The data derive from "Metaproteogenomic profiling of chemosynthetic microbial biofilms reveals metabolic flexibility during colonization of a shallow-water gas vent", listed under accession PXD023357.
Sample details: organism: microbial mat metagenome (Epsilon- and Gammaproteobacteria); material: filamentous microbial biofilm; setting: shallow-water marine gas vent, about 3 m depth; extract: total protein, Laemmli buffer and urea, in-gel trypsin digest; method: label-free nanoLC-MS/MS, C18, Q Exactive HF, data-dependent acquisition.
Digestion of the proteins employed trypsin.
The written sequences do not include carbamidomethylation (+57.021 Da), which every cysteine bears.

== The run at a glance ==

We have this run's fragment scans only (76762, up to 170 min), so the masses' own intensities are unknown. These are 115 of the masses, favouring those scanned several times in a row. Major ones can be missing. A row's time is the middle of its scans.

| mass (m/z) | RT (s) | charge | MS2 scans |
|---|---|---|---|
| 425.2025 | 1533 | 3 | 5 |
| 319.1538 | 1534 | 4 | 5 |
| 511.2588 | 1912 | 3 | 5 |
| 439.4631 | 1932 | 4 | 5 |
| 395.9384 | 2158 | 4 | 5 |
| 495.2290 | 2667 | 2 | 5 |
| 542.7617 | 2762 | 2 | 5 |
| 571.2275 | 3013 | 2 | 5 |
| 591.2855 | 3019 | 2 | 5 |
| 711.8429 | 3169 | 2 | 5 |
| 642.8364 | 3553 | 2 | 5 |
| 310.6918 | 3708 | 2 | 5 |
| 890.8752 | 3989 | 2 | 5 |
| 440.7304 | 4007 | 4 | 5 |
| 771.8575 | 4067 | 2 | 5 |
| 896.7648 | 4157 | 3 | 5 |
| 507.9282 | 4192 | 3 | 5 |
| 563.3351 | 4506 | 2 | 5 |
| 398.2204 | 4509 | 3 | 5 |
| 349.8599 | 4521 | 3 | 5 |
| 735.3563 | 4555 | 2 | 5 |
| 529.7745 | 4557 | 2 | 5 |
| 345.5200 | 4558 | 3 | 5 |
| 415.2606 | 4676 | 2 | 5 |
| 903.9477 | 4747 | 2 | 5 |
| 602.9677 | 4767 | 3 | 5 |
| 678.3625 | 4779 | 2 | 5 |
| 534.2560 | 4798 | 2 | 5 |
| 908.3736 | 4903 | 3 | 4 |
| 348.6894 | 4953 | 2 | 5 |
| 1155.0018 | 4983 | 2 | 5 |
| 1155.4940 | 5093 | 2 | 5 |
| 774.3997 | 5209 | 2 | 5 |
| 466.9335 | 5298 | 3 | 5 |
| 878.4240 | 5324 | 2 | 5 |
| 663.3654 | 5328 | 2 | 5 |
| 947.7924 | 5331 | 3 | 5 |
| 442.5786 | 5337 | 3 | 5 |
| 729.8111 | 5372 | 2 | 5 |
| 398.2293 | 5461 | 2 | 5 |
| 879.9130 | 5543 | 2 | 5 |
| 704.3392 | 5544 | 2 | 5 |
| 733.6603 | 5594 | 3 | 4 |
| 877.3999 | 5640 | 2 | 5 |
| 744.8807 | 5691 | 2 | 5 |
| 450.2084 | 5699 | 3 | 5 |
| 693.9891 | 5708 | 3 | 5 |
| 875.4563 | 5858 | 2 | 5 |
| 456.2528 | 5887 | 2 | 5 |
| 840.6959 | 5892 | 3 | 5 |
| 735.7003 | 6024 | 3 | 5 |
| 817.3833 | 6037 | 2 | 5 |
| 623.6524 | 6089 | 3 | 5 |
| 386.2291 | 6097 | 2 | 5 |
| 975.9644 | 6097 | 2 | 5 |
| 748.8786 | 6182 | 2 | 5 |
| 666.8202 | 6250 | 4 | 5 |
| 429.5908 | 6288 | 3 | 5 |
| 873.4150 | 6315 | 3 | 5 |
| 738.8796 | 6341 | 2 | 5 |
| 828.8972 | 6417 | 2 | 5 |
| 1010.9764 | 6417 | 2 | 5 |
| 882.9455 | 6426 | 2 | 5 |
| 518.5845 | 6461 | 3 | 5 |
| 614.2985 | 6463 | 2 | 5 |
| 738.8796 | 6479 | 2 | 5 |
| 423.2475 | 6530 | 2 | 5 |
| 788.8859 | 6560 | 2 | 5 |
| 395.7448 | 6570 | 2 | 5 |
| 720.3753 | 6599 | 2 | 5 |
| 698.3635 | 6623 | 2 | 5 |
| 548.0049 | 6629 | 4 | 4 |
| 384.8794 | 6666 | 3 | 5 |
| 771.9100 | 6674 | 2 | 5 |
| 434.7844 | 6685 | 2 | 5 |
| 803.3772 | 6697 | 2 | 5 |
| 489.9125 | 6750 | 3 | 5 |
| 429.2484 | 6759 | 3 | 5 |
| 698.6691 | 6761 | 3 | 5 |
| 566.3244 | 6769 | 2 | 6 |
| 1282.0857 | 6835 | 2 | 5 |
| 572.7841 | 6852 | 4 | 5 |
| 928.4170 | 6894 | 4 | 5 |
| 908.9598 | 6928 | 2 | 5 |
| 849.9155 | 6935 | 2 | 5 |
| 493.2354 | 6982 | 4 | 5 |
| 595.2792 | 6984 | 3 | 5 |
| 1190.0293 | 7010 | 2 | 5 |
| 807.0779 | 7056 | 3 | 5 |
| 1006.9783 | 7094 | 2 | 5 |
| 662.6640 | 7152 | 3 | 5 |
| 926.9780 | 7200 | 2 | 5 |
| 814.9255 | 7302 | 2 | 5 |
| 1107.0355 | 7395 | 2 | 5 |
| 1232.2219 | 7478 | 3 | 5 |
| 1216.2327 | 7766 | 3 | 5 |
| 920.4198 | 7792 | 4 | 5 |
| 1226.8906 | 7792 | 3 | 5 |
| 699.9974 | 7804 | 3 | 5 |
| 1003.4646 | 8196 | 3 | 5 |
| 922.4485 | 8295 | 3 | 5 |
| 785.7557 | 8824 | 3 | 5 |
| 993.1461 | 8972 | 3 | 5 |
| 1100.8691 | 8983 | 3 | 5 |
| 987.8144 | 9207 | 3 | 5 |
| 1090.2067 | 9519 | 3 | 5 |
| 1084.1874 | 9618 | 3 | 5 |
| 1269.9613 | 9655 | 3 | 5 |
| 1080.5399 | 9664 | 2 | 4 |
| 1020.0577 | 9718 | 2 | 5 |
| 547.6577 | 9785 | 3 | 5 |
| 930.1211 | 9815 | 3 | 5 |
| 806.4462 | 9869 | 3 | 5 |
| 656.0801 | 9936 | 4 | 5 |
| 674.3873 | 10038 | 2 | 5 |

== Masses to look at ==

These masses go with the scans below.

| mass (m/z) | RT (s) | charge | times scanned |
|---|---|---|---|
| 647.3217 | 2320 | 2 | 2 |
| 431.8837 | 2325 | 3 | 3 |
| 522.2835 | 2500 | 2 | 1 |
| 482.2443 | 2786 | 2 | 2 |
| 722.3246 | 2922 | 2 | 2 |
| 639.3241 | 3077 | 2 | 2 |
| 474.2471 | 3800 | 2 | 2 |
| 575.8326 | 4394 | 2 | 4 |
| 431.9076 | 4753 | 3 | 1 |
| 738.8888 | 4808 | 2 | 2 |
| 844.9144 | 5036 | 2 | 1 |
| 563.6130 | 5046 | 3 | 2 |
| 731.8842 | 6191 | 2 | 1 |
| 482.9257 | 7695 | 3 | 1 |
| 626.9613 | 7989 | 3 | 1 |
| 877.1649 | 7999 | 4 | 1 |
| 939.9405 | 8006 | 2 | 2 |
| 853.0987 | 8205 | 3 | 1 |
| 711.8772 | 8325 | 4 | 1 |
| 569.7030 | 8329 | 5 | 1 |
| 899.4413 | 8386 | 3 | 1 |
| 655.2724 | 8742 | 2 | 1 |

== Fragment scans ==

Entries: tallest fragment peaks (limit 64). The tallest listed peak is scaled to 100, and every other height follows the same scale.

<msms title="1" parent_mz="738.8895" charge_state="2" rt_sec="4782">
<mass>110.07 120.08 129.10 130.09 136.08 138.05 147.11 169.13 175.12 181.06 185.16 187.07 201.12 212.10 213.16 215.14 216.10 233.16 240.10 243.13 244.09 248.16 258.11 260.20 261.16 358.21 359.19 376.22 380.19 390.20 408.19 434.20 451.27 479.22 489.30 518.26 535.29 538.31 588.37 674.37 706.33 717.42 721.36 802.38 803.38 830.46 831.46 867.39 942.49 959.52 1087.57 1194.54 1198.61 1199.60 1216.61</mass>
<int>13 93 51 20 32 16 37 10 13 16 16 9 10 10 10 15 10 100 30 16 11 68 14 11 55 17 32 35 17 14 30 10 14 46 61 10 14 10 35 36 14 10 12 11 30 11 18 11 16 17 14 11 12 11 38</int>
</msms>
Match: FLEQQNQ[Deamidated]VLQTK
How sure: 70%
Close rivals: FLEQQN[Deamidated]QVLQTK, 25%
Assignments, taking the likeliest candidate: 120.08 (Imm-F) | 129.10 (y(1)-18) | 130.09 (y(1)-17) | 147.11 (y(1)) | 185.16 (VL-28 internal) | 213.16 (VL internal) | 215.14 (LE-28 internal) | 216.10 (NQ[Deamidated]-28 internal) | 233.16 (a(2)) | 240.10 (EQ-18 internal) | 243.13 (LE internal) | 244.09 (NQ[Deamidated] internal) | 248.16 (y(2)) | 258.11 (EQ internal) | 261.16 (b(2)) | 358.21 (y(3)-18) | 359.19 (y(3)-17) | 376.22 (y(3)) | 390.20 (b(3)) | 489.30 (y(4)) | 518.26 (b(4)) | 535.29 (y(9)-18(2+)) | 588.37 (y(5)) | 717.42 (y(6)) | 831.46 (y(7)) | 942.49 (y(8)-17) | 959.52 (y(8)) | 1087.57 (y(9)) | 1198.61 (y(10)-18) | 1199.60 (y(10)-17) | 1216.61 (y(10))

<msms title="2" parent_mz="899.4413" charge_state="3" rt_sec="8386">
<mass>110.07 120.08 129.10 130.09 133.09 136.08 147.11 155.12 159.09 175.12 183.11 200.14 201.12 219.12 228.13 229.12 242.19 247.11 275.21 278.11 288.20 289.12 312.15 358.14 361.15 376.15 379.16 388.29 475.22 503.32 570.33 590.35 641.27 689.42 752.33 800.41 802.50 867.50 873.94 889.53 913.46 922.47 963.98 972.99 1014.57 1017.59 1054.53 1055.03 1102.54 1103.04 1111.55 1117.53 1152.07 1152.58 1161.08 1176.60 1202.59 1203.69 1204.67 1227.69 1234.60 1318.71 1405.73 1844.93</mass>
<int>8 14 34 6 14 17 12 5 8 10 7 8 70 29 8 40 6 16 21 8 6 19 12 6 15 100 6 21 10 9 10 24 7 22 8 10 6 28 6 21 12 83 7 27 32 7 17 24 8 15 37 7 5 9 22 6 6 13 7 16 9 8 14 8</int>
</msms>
Match: none found

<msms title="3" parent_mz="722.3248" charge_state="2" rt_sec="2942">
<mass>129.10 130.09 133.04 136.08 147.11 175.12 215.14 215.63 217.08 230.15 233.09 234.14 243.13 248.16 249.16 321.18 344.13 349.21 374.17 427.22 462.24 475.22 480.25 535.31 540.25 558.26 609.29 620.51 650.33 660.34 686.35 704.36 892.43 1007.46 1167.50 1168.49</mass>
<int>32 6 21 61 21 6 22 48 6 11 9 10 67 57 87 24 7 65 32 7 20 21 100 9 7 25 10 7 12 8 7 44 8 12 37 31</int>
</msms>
Match: YICDNQDTISSK
How sure: 99%
Assignments: 129.10 (y(1)-18) | 130.09 (y(1)-17) | 133.04 (Imm-C(cam)) | 136.08 (Imm-Y) | 147.11 (y(1)) | 234.14 (y(2)) | 249.16 (a(2)) | 321.18 (y(3)) | 535.31 (y(5)) | 650.33 (y(6)) | 892.43 (y(8)) | 1007.46 (y(9)) | 1167.50 (y(10))

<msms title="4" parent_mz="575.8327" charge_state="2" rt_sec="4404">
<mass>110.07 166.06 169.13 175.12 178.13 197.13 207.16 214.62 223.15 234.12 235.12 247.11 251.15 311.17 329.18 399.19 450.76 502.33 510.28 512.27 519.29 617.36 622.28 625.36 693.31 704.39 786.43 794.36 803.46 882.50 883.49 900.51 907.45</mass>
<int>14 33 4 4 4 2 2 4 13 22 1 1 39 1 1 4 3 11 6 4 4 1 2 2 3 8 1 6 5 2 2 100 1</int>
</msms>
Match: IHPVSDIITR
How sure: 99%
Assignments: 110.07 (Imm-H) | 169.13 (PV-28 internal) | 175.12 (y(1)) | 197.13 (PV internal) | 223.15 (a(2)) | 235.12 (HP internal) | 251.15 (b(2)) | 399.19 (PVSD internal) | 450.76 (y(8)(2+)) | 502.33 (y(4)) | 510.28 (y(9)-18(2+)) | 512.27 (PVSDI internal) | 519.29 (y(9)(2+)) | 617.36 (y(5)) | 625.36 (PVSDII internal) | 704.39 (y(6)) | 786.43 (y(7)-17) | 803.46 (y(7)) | 882.50 (y(8)-18) | 883.49 (y(8)-17) | 900.51 (y(8))

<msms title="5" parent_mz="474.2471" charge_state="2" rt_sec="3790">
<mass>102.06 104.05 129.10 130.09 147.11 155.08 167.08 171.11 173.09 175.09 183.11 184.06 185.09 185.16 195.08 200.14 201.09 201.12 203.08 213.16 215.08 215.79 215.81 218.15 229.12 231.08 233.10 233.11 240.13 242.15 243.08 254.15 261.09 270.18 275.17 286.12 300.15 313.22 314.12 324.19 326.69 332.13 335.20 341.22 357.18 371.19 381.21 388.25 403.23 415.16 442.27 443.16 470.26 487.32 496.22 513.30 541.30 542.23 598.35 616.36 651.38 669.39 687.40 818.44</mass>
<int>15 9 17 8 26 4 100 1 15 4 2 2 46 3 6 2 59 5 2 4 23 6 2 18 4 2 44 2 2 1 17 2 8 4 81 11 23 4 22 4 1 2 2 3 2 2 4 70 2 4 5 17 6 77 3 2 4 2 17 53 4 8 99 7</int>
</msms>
Match: EMAEVLGAK
How sure: 99%
Assignments: 102.06 (a(1)) | 104.05 (Imm-M) | 129.10 (y(1)-18) | 130.09 (y(1)-17) | 147.11 (y(1)) | 171.11 (LG internal) | 173.09 (AE-28 internal) | 175.09 (MA-28 internal) | 185.16 (VL-28 internal) | 200.14 (y(2)-18) | 201.09 (AE internal) | 201.12 (y(2)-17) | 203.08 (MA internal) | 213.16 (VL internal) | 218.15 (y(2)) | 229.12 (EV internal) | 233.10 (a(2)) | 242.15 (LGA internal) | 243.08 (b(2)-18) | 261.09 (b(2)) | 270.18 (VLG internal) | 275.17 (y(3)) | 300.15 (AEV internal) | 314.12 (b(3)-18) | 332.13 (b(3)) | 335.20 (y(7)-18(2+)) | 341.22 (VLGA internal) | 388.25 (y(4)) | 443.16 (b(4)-18) | 487.32 (y(5)) | 542.23 (b(5)-18) | 598.35 (y(6)-18) | 616.36 (y(6)) | 669.39 (y(7)-18) | 687.40 (y(7)) | 818.44 (y(8))

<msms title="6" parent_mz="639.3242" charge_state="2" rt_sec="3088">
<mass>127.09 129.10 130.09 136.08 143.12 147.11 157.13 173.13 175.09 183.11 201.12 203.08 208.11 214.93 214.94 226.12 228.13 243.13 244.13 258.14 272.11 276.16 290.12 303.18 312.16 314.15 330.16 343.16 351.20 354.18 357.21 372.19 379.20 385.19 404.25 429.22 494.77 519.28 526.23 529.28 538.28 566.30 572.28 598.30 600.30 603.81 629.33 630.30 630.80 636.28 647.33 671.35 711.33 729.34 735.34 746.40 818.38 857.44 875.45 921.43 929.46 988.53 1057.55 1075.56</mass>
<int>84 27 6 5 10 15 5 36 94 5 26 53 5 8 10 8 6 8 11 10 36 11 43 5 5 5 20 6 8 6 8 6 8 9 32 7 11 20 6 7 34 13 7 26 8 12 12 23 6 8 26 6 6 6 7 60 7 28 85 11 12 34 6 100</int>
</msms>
Match: AMSLEVQDKEK
How sure: 99%
Assignments: 129.10 (y(1)-18) | 130.09 (y(1)-17) | 147.11 (y(1)) | 173.13 (SL-28 internal) | 175.09 (a(2)) | 183.11 (SL-18 internal) | 201.12 (SL internal) | 203.08 (b(2)) | 228.13 (VQ internal) | 243.13 (LE internal) | 244.13 (DK internal) | 258.14 (y(2)-18) | 272.11 (b(3)-18) | 276.16 (y(2)) | 290.12 (b(3)) | 312.16 (SLE-18 internal) | 330.16 (SLE internal) | 343.16 (VQD internal) | 372.19 (QDK internal) | 385.19 (b(4)-18) | 404.25 (y(3)) | 429.22 (y(7)-18(2+)) | 494.77 (y(8)(2+)) | 519.28 (y(4)) | 529.28 (y(9)-18(2+)) | 538.28 (y(9)(2+)) | 603.81 (y(10)(2+)) | 629.33 (y(5)-18) | 630.30 (y(5)-17) | 647.33 (y(5)) | 746.40 (y(6)) | 857.44 (y(7)-18) | 875.45 (y(7)) | 988.53 (y(8)) | 1057.55 (y(9)-18) | 1075.56 (y(9))

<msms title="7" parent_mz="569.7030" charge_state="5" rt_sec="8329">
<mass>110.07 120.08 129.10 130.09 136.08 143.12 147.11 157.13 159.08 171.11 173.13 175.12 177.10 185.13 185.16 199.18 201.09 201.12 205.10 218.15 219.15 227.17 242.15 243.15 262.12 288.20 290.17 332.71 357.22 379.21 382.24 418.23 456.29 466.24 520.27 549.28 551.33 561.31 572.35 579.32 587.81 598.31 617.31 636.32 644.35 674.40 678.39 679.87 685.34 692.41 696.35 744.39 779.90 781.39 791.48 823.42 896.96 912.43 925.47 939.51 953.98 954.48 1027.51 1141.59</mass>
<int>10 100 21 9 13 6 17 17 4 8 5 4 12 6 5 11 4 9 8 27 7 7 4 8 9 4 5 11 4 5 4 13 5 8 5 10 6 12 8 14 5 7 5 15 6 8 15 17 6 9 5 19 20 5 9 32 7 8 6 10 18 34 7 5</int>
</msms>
Match: IGAIHSIVFGGFSAEALKDRIEDAEAK
How sure: 99%
Assignments: 110.07 (Imm-H) | 120.08 (Imm-F) | 129.10 (y(1)-18) | 130.09 (y(1)-17) | 143.12 (a(2)) | 147.11 (y(1)) | 157.13 (AI-28 internal) | 159.08 (SA internal) | 171.11 (b(2)) | 177.10 (FG-28 internal) | 185.13 (AI internal) | 201.09 (AE internal) | 201.12 (y(2)-17) | 205.10 (FG internal) | 218.15 (y(2)) | 242.15 (b(3)) | 262.12 (FGG internal) | 290.17 (b(6)(2+)) | 379.21 (GAIH internal) | 418.23 (y(4)) | 466.24 (y(8)(2+)) | 520.27 (y(14)(3+)) | 549.28 (y(15)(3+)) | 551.33 (a(6)) | 561.31 (b(6)-18) | 579.32 (b(6)) | 587.81 (y(10)(2+)) | 598.31 (y(16)(3+)) | 617.31 (y(17)(3+)) | 636.32 (y(18)(3+)) | 644.35 (y(11)(2+)) | 674.40 (b(7)-18) | 679.87 (y(12)(2+)) | 685.34 (y(19)(3+)) | 692.41 (b(7)) | 744.39 (y(13)(2+)) | 779.90 (y(14)(2+)) | 791.48 (b(8)) | 823.42 (y(15)(2+)) | 896.96 (y(16)(2+)) | 925.47 (y(17)(2+)) | 953.98 (y(18)(2+)) | 954.48 (y(18)(2+) isotope) | 1027.51 (y(19)(2+))

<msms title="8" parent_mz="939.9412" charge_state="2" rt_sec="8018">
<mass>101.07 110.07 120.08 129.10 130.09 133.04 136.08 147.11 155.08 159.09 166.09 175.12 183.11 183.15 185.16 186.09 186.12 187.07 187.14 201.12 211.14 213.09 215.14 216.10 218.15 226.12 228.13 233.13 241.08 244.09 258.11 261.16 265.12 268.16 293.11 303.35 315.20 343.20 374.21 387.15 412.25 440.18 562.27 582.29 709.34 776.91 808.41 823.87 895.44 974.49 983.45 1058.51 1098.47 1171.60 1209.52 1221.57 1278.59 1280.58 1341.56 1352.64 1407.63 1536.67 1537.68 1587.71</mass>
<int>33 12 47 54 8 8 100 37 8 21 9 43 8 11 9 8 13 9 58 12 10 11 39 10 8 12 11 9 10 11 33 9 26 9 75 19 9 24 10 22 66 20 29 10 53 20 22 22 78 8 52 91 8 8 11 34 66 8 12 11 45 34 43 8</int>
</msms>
Match: TLQEEGYYSVFGMAGAR
How sure: 99%
Assignments: 101.07 (Imm-Q) | 120.08 (Imm-F) | 136.08 (Imm-Y) | 175.12 (y(1)) | 187.07 (EG internal) | 187.14 (a(2)) | 215.14 (b(2)) | 258.11 (QE internal) | 315.20 (a(3)) | 343.20 (b(3)) | 374.21 (y(4)) | 387.15 (QEE internal) | 562.27 (y(6)) | 709.34 (y(7)) | 808.41 (y(8)) | 823.87 (y(15)-18(2+)) | 895.44 (y(9)) | 1058.51 (y(10)) | 1221.57 (y(11)) | 1278.59 (y(12)) | 1407.63 (y(13)) | 1536.67 (y(14)) | 1537.68 (y(14) isotope)

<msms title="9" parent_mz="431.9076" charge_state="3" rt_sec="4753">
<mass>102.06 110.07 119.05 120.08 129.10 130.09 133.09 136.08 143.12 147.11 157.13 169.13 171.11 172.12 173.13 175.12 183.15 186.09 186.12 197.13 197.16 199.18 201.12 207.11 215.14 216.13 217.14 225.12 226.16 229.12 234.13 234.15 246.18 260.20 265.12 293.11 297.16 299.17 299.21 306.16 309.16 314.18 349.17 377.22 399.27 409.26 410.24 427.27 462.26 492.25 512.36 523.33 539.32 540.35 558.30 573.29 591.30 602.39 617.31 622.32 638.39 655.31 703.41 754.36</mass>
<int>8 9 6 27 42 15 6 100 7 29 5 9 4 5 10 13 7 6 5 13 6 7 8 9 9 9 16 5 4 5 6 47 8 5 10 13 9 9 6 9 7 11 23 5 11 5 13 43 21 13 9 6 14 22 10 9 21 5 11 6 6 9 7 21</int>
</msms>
Match: KGQLLYEIDSK
How sure: 50%
Close rivals: KGQILYEIDSK, 50%
Assignments, taking the likeliest candidate: 102.06 (Imm-E) | 129.10 (y(1)-18) | 130.09 (y(1)-17) | 136.08 (Imm-Y) | 147.11 (y(1)) | 186.09 (GQ internal) | 186.12 (b(2)) | 201.12 (ID-28 internal) | 216.13 (y(2)-18) | 229.12 (ID internal) | 234.15 (y(2)) | 265.12 (YE-28 internal) | 293.11 (YE internal) | 297.16 (b(3)-17) | 299.17 (GQL internal) | 314.18 (b(3)) | 349.17 (y(3)) | 399.27 (a(4)) | 409.26 (b(4)-18) | 410.24 (b(4)-17) | 427.27 (b(4)) | 462.26 (y(4)) | 512.36 (a(5)) | 523.33 (b(5)-17) | 540.35 (b(5)) | 573.29 (y(5)-18) | 591.30 (y(5)) | 703.41 (b(6)) | 754.36 (y(6))

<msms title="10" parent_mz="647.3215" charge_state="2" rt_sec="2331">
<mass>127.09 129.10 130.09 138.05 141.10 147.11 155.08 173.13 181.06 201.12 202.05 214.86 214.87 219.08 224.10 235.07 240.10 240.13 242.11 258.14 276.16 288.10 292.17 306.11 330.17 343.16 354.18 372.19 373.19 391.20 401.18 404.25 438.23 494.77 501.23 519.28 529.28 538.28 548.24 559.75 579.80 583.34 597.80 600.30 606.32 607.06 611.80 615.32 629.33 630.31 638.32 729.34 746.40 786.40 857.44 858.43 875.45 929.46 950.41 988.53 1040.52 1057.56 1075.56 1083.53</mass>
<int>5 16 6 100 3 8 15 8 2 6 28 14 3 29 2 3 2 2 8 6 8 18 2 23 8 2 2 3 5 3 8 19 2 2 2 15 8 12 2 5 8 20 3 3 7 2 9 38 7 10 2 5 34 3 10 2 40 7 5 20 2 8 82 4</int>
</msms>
Compared with scan 6, the neutral mass is about 15.99 Da heavier. The peaks in common include scan 6's y(3), y(4), y(6), y(7), y(8), y(8)(2+), y(9) and y(9)(2+). Shifted by that mass, divided by the ion's charge: scan 6's b(2) to 219.08, b(3) to 306.11, y(10)(2+) to 611.80.
Match: AM[Oxidation]SLEVQDKEK
How sure: 99%
Assignments: 129.10 (y(1)-18) | 130.09 (y(1)-17) | 147.11 (y(1)) | 155.08 (b(2)-64) | 173.13 (SL-28 internal) | 201.12 (SL internal) | 219.08 (b(2)) | 235.07 (M[Oxidation]S internal) | 242.11 (b(3)-64) | 258.14 (y(2)-18) | 276.16 (y(2)) | 288.10 (b(3)-18) | 306.11 (b(3)) | 330.17 (SLE internal) | 343.16 (VQD internal) | 372.19 (QDK internal) | 401.18 (b(4)-18) | 404.25 (y(3)) | 438.23 (y(7)(2+)) | 494.77 (y(8)(2+)) | 501.23 (b(9)-17(2+)) | 519.28 (y(4)) | 529.28 (y(9)-18(2+)) | 538.28 (y(9)(2+)) | 548.24 (b(5)) | 579.80 (y(10)-64(2+)) | 611.80 (y(10)(2+)) | 615.32 (prec-64(2+)) | 629.33 (y(5)-18) | 630.31 (y(5)-17) | 638.32 (prec-18(2+)) | 746.40 (y(6)) | 857.44 (y(7)-18) | 875.45 (y(7)) | 988.53 (y(8)) | 1057.56 (y(9)-18) | 1075.56 (y(9)) | 1083.53 (b(10)-64)

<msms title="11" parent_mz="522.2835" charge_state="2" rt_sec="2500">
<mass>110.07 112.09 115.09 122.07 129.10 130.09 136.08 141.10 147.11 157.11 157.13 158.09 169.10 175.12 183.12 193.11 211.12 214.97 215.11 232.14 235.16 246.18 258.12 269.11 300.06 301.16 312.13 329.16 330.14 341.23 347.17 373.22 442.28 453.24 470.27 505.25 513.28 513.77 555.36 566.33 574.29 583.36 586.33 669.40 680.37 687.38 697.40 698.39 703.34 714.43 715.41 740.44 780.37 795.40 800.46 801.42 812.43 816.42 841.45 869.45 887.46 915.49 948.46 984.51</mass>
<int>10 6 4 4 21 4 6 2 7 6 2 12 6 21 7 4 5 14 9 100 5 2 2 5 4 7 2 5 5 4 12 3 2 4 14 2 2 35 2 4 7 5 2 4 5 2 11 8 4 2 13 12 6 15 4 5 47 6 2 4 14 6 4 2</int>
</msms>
Match: RAIELNN[Deamidated]GR
How sure: 99%
Assignments: 112.09 (Imm-R-17) | 157.11 (y(1)-18) | 158.09 (y(1)-17) | 175.12 (y(1)) | 211.12 (b(2)-17) | 215.11 (y(2)-17) | 232.14 (y(2)) | 329.16 (y(3)-18) | 330.14 (y(3)-17) | 341.23 (b(3)) | 347.17 (y(3)) | 442.28 (a(4)) | 453.24 (b(4)-17) | 470.27 (b(4)) | 513.28 (prec-18(2+)) | 513.77 (prec-17(2+)) | 555.36 (a(5)) | 566.33 (b(5)-17) | 574.29 (y(5)) | 583.36 (b(5)) | 669.40 (a(6)) | 680.37 (b(6)-17) | 697.40 (b(6)) | 703.34 (y(6)) | 795.40 (b(7)-17) | 812.43 (b(7)) | 816.42 (y(7)) | 841.45 (a(8)) | 869.45 (b(8)) | 887.46 (y(8))

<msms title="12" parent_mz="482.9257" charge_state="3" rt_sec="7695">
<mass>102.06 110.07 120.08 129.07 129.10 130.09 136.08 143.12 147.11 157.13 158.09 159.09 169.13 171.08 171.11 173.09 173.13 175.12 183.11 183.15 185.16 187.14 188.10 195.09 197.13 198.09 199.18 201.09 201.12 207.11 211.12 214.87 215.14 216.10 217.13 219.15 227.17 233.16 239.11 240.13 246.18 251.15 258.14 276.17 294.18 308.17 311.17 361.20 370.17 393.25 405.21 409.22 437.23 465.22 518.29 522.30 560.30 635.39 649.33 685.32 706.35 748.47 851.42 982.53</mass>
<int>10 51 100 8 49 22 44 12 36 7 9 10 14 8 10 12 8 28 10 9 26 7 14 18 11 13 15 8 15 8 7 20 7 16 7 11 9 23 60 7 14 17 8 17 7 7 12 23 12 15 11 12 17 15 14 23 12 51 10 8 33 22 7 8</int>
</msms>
Match: AEVTGVALGMIETR
How sure: 90%
Assignments: 102.06 (Imm-E) | 158.09 (y(1)-17) | 173.09 (a(2)) | 175.12 (y(1)) | 201.09 (b(2)) | 276.17 (y(2)) | 405.21 (y(3)) | 437.23 (y(8)-17(2+)) | 518.29 (y(4)) | 649.33 (y(5)) | 706.35 (y(6))

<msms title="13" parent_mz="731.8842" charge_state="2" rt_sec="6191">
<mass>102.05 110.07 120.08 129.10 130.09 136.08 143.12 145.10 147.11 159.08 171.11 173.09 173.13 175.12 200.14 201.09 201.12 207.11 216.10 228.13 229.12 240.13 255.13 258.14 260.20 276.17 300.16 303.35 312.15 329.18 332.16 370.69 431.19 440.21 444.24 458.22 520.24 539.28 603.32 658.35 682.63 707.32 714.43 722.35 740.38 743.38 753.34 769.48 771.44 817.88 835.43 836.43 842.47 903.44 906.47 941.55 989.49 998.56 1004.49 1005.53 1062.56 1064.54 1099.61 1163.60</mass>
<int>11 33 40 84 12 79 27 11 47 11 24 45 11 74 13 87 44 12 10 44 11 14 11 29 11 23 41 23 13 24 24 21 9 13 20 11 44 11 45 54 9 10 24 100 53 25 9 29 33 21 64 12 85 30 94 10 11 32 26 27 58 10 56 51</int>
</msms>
Compared with scan 12, the neutral mass is about 16.00 Da heavier. Shared peaks include scan 12's b(2), y(1) and y(2). Moved by the same mass: that scan's y(6) to 722.35.
Match: AEVTGVALGM[Oxidation]IETR
How sure: 99%
Assignments: 102.05 (Imm-E) | 173.09 (a(2)) | 175.12 (y(1)) | 201.09 (b(2)) | 228.13 (GVA internal) | 240.13 (VTG-18 internal) | 258.14 (VTG internal) | 276.17 (y(2)) | 300.16 (b(3)) | 329.18 (TGVA internal) | 440.21 (b(5)-18) | 458.22 (b(5)) | 539.28 (b(6)-18) | 658.35 (y(6)-64) | 722.35 (y(6)) | 771.44 (y(7)-64) | 835.43 (y(7)) | 842.47 (y(8)-64) | 906.47 (y(8)) | 998.56 (y(10)-64) | 1062.56 (y(10)) | 1099.61 (y(11)-64) | 1163.60 (y(11))

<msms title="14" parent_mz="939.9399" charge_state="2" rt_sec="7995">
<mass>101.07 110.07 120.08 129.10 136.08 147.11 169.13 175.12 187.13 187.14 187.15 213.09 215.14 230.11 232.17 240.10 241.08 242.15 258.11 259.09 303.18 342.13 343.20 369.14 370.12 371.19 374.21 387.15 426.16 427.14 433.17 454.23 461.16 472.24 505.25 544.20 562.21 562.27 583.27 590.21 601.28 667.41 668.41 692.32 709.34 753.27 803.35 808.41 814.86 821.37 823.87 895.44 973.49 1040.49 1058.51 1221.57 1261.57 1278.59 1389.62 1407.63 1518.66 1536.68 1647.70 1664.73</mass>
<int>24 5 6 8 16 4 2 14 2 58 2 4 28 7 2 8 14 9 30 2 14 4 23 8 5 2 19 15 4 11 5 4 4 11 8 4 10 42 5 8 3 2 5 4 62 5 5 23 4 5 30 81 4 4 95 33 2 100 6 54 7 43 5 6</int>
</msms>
Same precursor as scan 8 and at about the same time. Recurring here: that scan's y(7), y(8), y(9), y(10), y(11), y(12), y(13) and y(14).
Match: TLQEEGYYSVFGMAGAR
How sure: 99%
Assignments: 101.07 (Imm-Q) | 120.08 (Imm-F) | 136.08 (Imm-Y) | 175.12 (y(1)) | 187.14 (a(2)) | 215.14 (b(2)) | 230.11 (QE-28 internal) | 240.10 (QE-18 internal) | 241.08 (EE-18 internal) | 242.15 (LQ internal) | 258.11 (QE internal) | 259.09 (EE internal) | 303.18 (y(3)) | 343.20 (b(3)) | 369.14 (QEE-18 internal) | 371.19 (LQE internal) | 374.21 (y(4)) | 387.15 (QEE internal) | 454.23 (b(4)-18) | 472.24 (b(4)) | 505.25 (y(5)) | 562.27 (y(6)) | 583.27 (b(5)-18) | 601.28 (b(5)) | 692.32 (y(7)-17) | 709.34 (y(7)) | 803.35 (b(7)-18) | 808.41 (y(8)) | 821.37 (b(7)) | 823.87 (y(15)-18(2+)) | 895.44 (y(9)) | 1040.49 (y(10)-18) | 1058.51 (y(10)) | 1221.57 (y(11)) | 1261.57 (y(12)-17) | 1278.59 (y(12)) | 1389.62 (y(13)-18) | 1407.63 (y(13)) | 1518.66 (y(14)-18) | 1536.68 (y(14)) | 1647.70 (y(15)-17) | 1664.73 (y(15))

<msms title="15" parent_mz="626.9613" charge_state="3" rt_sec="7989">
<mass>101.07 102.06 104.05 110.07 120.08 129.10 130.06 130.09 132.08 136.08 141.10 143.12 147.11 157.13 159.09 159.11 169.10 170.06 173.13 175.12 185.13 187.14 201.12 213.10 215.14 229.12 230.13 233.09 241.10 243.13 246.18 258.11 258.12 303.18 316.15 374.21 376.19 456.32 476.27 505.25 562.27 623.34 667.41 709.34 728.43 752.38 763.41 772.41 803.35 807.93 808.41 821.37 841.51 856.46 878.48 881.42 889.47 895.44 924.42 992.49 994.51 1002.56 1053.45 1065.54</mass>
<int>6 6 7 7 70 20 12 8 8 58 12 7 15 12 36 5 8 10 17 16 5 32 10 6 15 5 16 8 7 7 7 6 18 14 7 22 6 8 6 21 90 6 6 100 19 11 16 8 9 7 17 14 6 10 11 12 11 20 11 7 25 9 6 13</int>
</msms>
Same neutral mass as scan 14, at another charge and at about the same time. Recurring here: scan 14's y(1), y(3), y(4), y(5), y(6), y(7), y(8) and y(9).
Match: TLQEEGYYSVFGMAGAR
How sure: 99%
Assignments: 101.07 (Imm-Q) | 102.06 (Imm-E) | 104.05 (Imm-M) | 120.08 (Imm-F) | 136.08 (Imm-Y) | 175.12 (y(1)) | 187.14 (a(2)) | 215.14 (b(2)) | 258.11 (QE internal) | 303.18 (y(3)) | 374.21 (y(4)) | 505.25 (y(5)) | 562.27 (y(6)) | 709.34 (y(7)) | 803.35 (b(7)-18) | 808.41 (y(8)) | 821.37 (b(7)) | 895.44 (y(9)) | 1053.45 (b(9)-18)

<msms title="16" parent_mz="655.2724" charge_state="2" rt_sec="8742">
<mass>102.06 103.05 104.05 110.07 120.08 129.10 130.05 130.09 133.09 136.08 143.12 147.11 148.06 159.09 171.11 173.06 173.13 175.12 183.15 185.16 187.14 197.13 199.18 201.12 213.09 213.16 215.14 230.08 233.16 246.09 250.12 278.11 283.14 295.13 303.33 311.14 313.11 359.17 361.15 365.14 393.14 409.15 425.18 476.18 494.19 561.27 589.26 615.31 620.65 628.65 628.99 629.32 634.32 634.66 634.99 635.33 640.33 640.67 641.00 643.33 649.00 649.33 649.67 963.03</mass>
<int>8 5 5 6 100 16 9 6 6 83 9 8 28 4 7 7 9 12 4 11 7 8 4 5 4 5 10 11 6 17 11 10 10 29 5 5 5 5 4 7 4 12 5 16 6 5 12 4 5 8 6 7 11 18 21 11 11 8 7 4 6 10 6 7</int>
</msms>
Match: DGGYTIMNYFE
How sure: 85%
Close rivals: another sequence or form, 15%
Assignments: 102.06 (Imm-E) | 104.05 (Imm-M) | 120.08 (Imm-F) | 130.05 (y(1)-18) | 136.08 (Imm-Y) | 148.06 (y(1)) | 173.06 (b(2)) | 187.14 (TI-28 internal) | 197.13 (TI-18 internal) | 215.14 (TI internal) | 230.08 (b(3)) | 246.09 (MN internal) | 250.12 (NY-28 internal) | 278.11 (NY internal) | 283.14 (YF-28 internal) | 295.13 (y(2)) | 311.14 (YF internal) | 359.17 (IMN internal) | 365.14 (a(4)) | 393.14 (b(4)) | 409.15 (MNY internal) | 425.18 (NYF internal) | 476.18 (b(5)-18) | 494.19 (b(5)) | 589.26 (b(6)-18)

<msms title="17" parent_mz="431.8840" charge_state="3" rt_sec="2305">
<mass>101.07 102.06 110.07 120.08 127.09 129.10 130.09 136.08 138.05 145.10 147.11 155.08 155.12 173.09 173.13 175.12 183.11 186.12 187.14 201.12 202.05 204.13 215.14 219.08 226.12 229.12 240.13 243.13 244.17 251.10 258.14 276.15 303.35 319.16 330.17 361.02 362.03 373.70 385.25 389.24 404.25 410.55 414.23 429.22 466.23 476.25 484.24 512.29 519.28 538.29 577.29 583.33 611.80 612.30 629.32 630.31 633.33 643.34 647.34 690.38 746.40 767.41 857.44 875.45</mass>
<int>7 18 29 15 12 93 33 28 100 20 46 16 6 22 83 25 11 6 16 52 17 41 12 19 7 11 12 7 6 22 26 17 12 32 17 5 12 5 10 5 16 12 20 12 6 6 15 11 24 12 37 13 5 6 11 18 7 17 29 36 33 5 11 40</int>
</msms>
The same neutral mass as scan 10, at another charge and at about the same time. The peaks in common include that scan's y(1), y(2), y(3), y(4), y(6), y(7), y(9)(2+) and y(10)(2+).
Match: AM[Oxidation]SLEVQDKEK
How sure: 99%
Assignments: 101.07 (Imm-Q) | 102.06 (Imm-E) | 129.10 (y(1)-18) | 130.09 (y(1)-17) | 147.11 (y(1)) | 155.08 (b(2)-64) | 219.08 (b(2)) | 258.14 (y(2)-18) | 276.15 (y(2)) | 330.17 (SLE internal) | 373.70 (y(6)(2+)) | 404.25 (y(3)) | 410.55 (prec-64(3+)) | 429.22 (y(7)-18(2+)) | 484.24 (b(5)-64) | 519.28 (y(4)) | 538.29 (y(9)(2+)) | 611.80 (y(10)(2+)) | 612.30 (y(10)(2+) isotope) | 629.32 (y(5)-18) | 630.31 (y(5)-17) | 647.34 (y(5)) | 746.40 (y(6)) | 857.44 (y(7)-18) | 875.45 (y(7))

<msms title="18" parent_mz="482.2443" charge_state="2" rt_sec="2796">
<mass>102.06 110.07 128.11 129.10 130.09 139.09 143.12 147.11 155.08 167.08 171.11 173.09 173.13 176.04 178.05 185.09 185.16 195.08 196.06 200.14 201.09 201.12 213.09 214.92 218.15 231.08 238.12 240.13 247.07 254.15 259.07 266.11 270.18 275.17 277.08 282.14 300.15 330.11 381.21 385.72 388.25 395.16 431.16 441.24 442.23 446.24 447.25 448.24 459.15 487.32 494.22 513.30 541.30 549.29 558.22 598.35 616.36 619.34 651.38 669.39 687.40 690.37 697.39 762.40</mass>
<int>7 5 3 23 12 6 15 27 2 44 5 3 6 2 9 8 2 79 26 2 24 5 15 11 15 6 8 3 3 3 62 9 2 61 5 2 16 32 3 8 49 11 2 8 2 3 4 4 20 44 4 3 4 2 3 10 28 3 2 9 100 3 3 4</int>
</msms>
Relative to scan 5, this peptide measures about 15.99 Da heavier. Recurring here: scan 5's y(1), y(2), y(3), y(4), y(5), y(6) and y(7). Shifted by that mass: that scan's b(2) to 277.08.
Match: EM[Oxidation]AEVLGAK
How sure: 99%
Assignments: 102.06 (a(1)) | 129.10 (y(1)-18) | 130.09 (y(1)-17) | 143.12 (LG-28 internal) | 147.11 (y(1)) | 171.11 (LG internal) | 173.09 (AE-28 internal) | 200.14 (y(2)-18) | 201.09 (AE internal) | 201.12 (y(2)-17) | 213.09 (b(2)-64) | 218.15 (y(2)) | 259.07 (b(2)-18) | 270.18 (VLG internal) | 275.17 (y(3)) | 277.08 (b(2)) | 282.14 (AEV-18 internal) | 300.15 (AEV internal) | 330.11 (b(3)-18) | 388.25 (y(4)) | 459.15 (b(4)-18) | 487.32 (y(5)) | 558.22 (b(5)-18) | 598.35 (y(6)-18) | 616.36 (y(6)) | 669.39 (y(7)-18) | 687.40 (y(7))

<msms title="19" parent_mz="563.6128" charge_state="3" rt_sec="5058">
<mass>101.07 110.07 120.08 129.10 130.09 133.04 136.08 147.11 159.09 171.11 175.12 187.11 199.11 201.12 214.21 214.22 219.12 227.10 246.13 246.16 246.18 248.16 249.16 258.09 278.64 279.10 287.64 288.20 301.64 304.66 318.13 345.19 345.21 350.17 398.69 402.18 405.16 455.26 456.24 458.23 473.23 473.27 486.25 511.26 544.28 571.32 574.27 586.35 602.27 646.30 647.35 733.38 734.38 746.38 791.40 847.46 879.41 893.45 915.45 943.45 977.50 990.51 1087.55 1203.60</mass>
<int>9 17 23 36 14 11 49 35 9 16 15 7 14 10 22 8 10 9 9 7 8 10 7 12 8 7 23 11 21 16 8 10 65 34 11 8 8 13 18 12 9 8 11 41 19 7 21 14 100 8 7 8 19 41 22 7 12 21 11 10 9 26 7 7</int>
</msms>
Match: TSRPCPPFCIQPTK
How sure: 99%
Assignments: 101.07 (Imm-Q) | 120.08 (Imm-F) | 129.10 (y(1)-18) | 130.09 (y(1)-17) | 133.04 (Imm-C(cam)) | 147.11 (y(1)) | 171.11 (PT-28 internal) | 199.11 (PT internal) | 248.16 (y(2)) | 258.09 (PC internal) | 301.64 (b(5)(2+)) | 345.19 (b(3)) | 345.21 (y(3)) | 350.17 (b(6)(2+)) | 398.69 (b(7)(2+)) | 402.18 (CIQ internal) | 405.16 (PFC internal) | 455.26 (y(4)-18) | 456.24 (y(4)-17) | 473.27 (y(4)) | 544.28 (y(9)(2+)) | 574.27 (a(5)) | 586.35 (y(5)) | 602.27 (b(5)) | 646.30 (PFCIQ internal) | 746.38 (y(6)) | 893.45 (y(7)) | 915.45 (a(8)) | 943.45 (b(8)) | 990.51 (y(8)) | 1087.55 (y(9))

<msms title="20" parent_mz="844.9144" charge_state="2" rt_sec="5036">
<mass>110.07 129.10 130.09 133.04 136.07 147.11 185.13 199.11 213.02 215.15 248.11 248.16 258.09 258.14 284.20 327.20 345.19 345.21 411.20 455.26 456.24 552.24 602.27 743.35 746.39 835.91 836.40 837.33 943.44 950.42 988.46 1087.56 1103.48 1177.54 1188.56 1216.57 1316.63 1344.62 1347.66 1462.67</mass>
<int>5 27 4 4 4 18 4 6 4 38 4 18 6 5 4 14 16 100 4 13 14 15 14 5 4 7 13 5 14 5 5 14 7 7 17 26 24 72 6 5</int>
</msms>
Same neutral mass as scan 19, at another charge and at about the same time. The peaks in common include scan 19's b(3), b(5), b(8), y(1), y(2), y(3), y(6) and y(9).
Match: TSRPCPPFCIQPTK
How sure: 99%
Assignments: 129.10 (y(1)-18) | 130.09 (y(1)-17) | 133.04 (Imm-C(cam)) | 147.11 (y(1)) | 199.11 (PT internal) | 248.16 (y(2)) | 258.09 (PC internal) | 327.20 (y(3)-18) | 345.19 (b(3)) | 345.21 (y(3)) | 455.26 (y(4)-18) | 456.24 (y(4)-17) | 552.24 (b(9)(2+)) | 602.27 (b(5)) | 743.35 (PPFCIQ internal) | 746.39 (y(6)) | 835.91 (prec-18(2+)) | 836.40 (prec-17(2+)) | 943.44 (b(8)) | 1087.56 (y(9)) | 1103.48 (b(9)) | 1188.56 (a(10)) | 1216.57 (b(10)) | 1316.63 (a(11)) | 1344.62 (b(11))

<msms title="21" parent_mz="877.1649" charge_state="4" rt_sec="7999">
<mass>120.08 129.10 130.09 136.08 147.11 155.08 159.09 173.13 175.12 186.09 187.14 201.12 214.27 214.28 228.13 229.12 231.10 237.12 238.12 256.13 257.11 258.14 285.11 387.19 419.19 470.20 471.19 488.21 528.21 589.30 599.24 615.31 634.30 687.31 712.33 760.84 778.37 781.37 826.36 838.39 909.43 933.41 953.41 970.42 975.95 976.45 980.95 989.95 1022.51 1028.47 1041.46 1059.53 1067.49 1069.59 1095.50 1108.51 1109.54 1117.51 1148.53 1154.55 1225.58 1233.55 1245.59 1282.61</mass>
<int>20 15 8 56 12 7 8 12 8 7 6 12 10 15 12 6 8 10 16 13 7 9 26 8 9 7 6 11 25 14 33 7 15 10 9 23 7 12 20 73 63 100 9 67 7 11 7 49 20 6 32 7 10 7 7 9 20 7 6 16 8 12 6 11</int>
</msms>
Match: TEVSFHHDSHTLEMVDLPGTYSIAGFTNE[Methyl]EK
How sure: 30%
Close rivals: another sequence or form, 70%
Assignments: 120.08 (Imm-F) | 129.10 (y(1)-18) | 130.09 (y(1)-17) | 136.08 (Imm-Y) | 147.11 (y(1)) | 155.08 (PG internal) | 173.13 (SI-28 internal) | 201.12 (SI internal) | 229.12 (EV internal) | 231.10 (b(2)) | 238.12 (PGT-18 internal) | 256.13 (PGT internal) | 258.14 (y(2)-18) | 419.19 (PGTY internal) | 634.30 (y(5)) | 687.31 (b(12)-18(2+)) | 760.84 (b(13)(2+)) | 781.37 (y(6)) | 826.36 (b(14)(2+)) | 909.43 (y(8)) | 933.41 (b(16)(2+)) | 953.41 (b(8)) | 980.95 (b(17)-18(2+)) | 989.95 (b(17)(2+)) | 1022.51 (y(9)) | 1108.51 (b(20)-18(2+)) | 1109.54 (y(10)) | 1117.51 (b(20)(2+)) | 1233.55 (b(22)-18(2+))

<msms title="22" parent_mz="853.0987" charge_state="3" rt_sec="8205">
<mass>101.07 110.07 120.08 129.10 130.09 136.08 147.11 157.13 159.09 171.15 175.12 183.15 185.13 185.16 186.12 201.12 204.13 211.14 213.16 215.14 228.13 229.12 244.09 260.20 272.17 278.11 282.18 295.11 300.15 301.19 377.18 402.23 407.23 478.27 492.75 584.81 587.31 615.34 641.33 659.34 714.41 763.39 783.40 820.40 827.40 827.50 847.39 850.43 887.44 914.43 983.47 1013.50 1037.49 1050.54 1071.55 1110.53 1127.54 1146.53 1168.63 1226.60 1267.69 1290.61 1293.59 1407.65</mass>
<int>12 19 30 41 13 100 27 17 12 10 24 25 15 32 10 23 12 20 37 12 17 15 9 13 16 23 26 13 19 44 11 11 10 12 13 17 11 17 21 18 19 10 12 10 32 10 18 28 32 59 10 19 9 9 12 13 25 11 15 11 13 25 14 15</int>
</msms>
Match: DIKENSSLPLAVYNVSGEYSMLK
How sure: 99%
Assignments: 129.10 (y(1)-18) | 130.09 (y(1)-17) | 136.08 (Imm-Y) | 147.11 (y(1)) | 201.12 (a(2)) | 229.12 (b(2)) | 260.20 (y(2)) | 282.18 (PLA internal) | 377.18 (y(6)-17(2+)) | 478.27 (y(4)) | 492.75 (b(9)(2+)) | 584.81 (b(11)(2+)) | 641.33 (y(5)) | 827.40 (y(7)) | 887.44 (b(8)) | 914.43 (y(8)) | 1013.50 (y(9)) | 1127.54 (y(10)) | 1267.69 (b(12)) | 1290.61 (y(11))

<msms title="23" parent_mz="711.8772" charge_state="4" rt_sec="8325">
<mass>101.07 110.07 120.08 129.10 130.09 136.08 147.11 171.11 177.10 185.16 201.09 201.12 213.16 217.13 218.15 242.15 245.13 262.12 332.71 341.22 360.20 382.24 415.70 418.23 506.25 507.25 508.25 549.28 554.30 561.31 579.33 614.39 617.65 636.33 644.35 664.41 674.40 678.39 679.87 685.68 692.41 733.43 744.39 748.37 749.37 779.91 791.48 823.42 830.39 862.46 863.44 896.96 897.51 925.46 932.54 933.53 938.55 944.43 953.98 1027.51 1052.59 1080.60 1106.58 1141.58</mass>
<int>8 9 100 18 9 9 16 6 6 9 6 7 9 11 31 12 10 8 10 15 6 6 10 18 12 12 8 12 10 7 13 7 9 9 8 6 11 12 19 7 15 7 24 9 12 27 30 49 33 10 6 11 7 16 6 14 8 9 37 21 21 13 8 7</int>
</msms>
The same neutral mass as scan 7, in a different charge state and at about the same time. The peaks in common include that scan's y(14)(2+), y(15)(2+), y(15)(3+), y(16)(2+), y(17)(2+), y(18)(2+), y(18)(3+) and y(19)(2+).
Match: IGAIHSIVFGGFSAEALKDRIEDAEAK
How sure: 99%
Assignments: 110.07 (Imm-H) | 120.08 (Imm-F) | 129.10 (y(1)-18) | 130.09 (y(1)-17) | 147.11 (y(1)) | 171.11 (b(2)) | 185.16 (IV-28 internal) | 201.09 (AE internal) | 201.12 (y(2)-17) | 213.16 (IV internal) | 218.15 (y(2)) | 242.15 (b(3)) | 262.12 (FGG internal) | 418.23 (y(4)) | 549.28 (y(15)(3+)) | 561.31 (b(6)-18) | 579.33 (b(6)) | 636.33 (y(18)(3+)) | 644.35 (y(11)(2+)) | 664.41 (a(7)) | 674.40 (b(7)-18) | 679.87 (y(12)(2+)) | 692.41 (b(7)) | 744.39 (y(13)(2+)) | 779.91 (y(14)(2+)) | 791.48 (b(8)) | 823.42 (y(15)(2+)) | 896.96 (y(16)(2+)) | 925.46 (y(17)(2+)) | 938.55 (b(9)) | 953.98 (y(18)(2+)) | 1027.51 (y(19)(2+)) | 1052.59 (b(11))

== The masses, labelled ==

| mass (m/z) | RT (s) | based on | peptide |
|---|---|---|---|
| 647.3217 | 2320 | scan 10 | AM[Oxidation]SLEVQDKEK |
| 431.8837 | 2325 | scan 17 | AM[Oxidation]SLEVQDKEK |
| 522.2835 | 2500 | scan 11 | RAIELNN[Deamidated]GR |
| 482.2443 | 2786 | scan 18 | EM[Oxidation]AEVLGAK |
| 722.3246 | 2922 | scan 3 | YICDNQDTISSK |
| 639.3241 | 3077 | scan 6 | AMSLEVQDKEK |
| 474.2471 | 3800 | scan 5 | EMAEVLGAK |
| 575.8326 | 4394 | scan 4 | IHPVSDIITR |
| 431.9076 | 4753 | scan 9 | KGQLLYEIDSK (I or L uncertain) |
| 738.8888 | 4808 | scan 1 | FLEQQNQ[Deamidated]VLQTK (site uncertain) |
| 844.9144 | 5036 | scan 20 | TSRPCPPFCIQPTK |
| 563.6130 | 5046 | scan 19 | TSRPCPPFCIQPTK |
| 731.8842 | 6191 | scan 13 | AEVTGVALGM[Oxidation]IETR |
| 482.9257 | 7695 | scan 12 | AEVTGVALGMIETR |
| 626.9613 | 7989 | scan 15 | TLQEEGYYSVFGMAGAR |
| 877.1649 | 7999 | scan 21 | TEVSFHHDSHTLEMVDLPGTYSIAGFTNE[Methyl]EK (only a guess) |
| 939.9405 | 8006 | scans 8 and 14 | TLQEEGYYSVFGMAGAR |
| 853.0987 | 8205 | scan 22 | DIKENSSLPLAVYNVSGEYSMLK |
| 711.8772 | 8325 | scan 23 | IGAIHSIVFGGFSAEALKDRIEDAEAK |
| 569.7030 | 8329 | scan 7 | IGAIHSIVFGGFSAEALKDRIEDAEAK |
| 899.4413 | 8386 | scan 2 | unknown |
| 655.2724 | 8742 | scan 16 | DGGYTIMNYFE |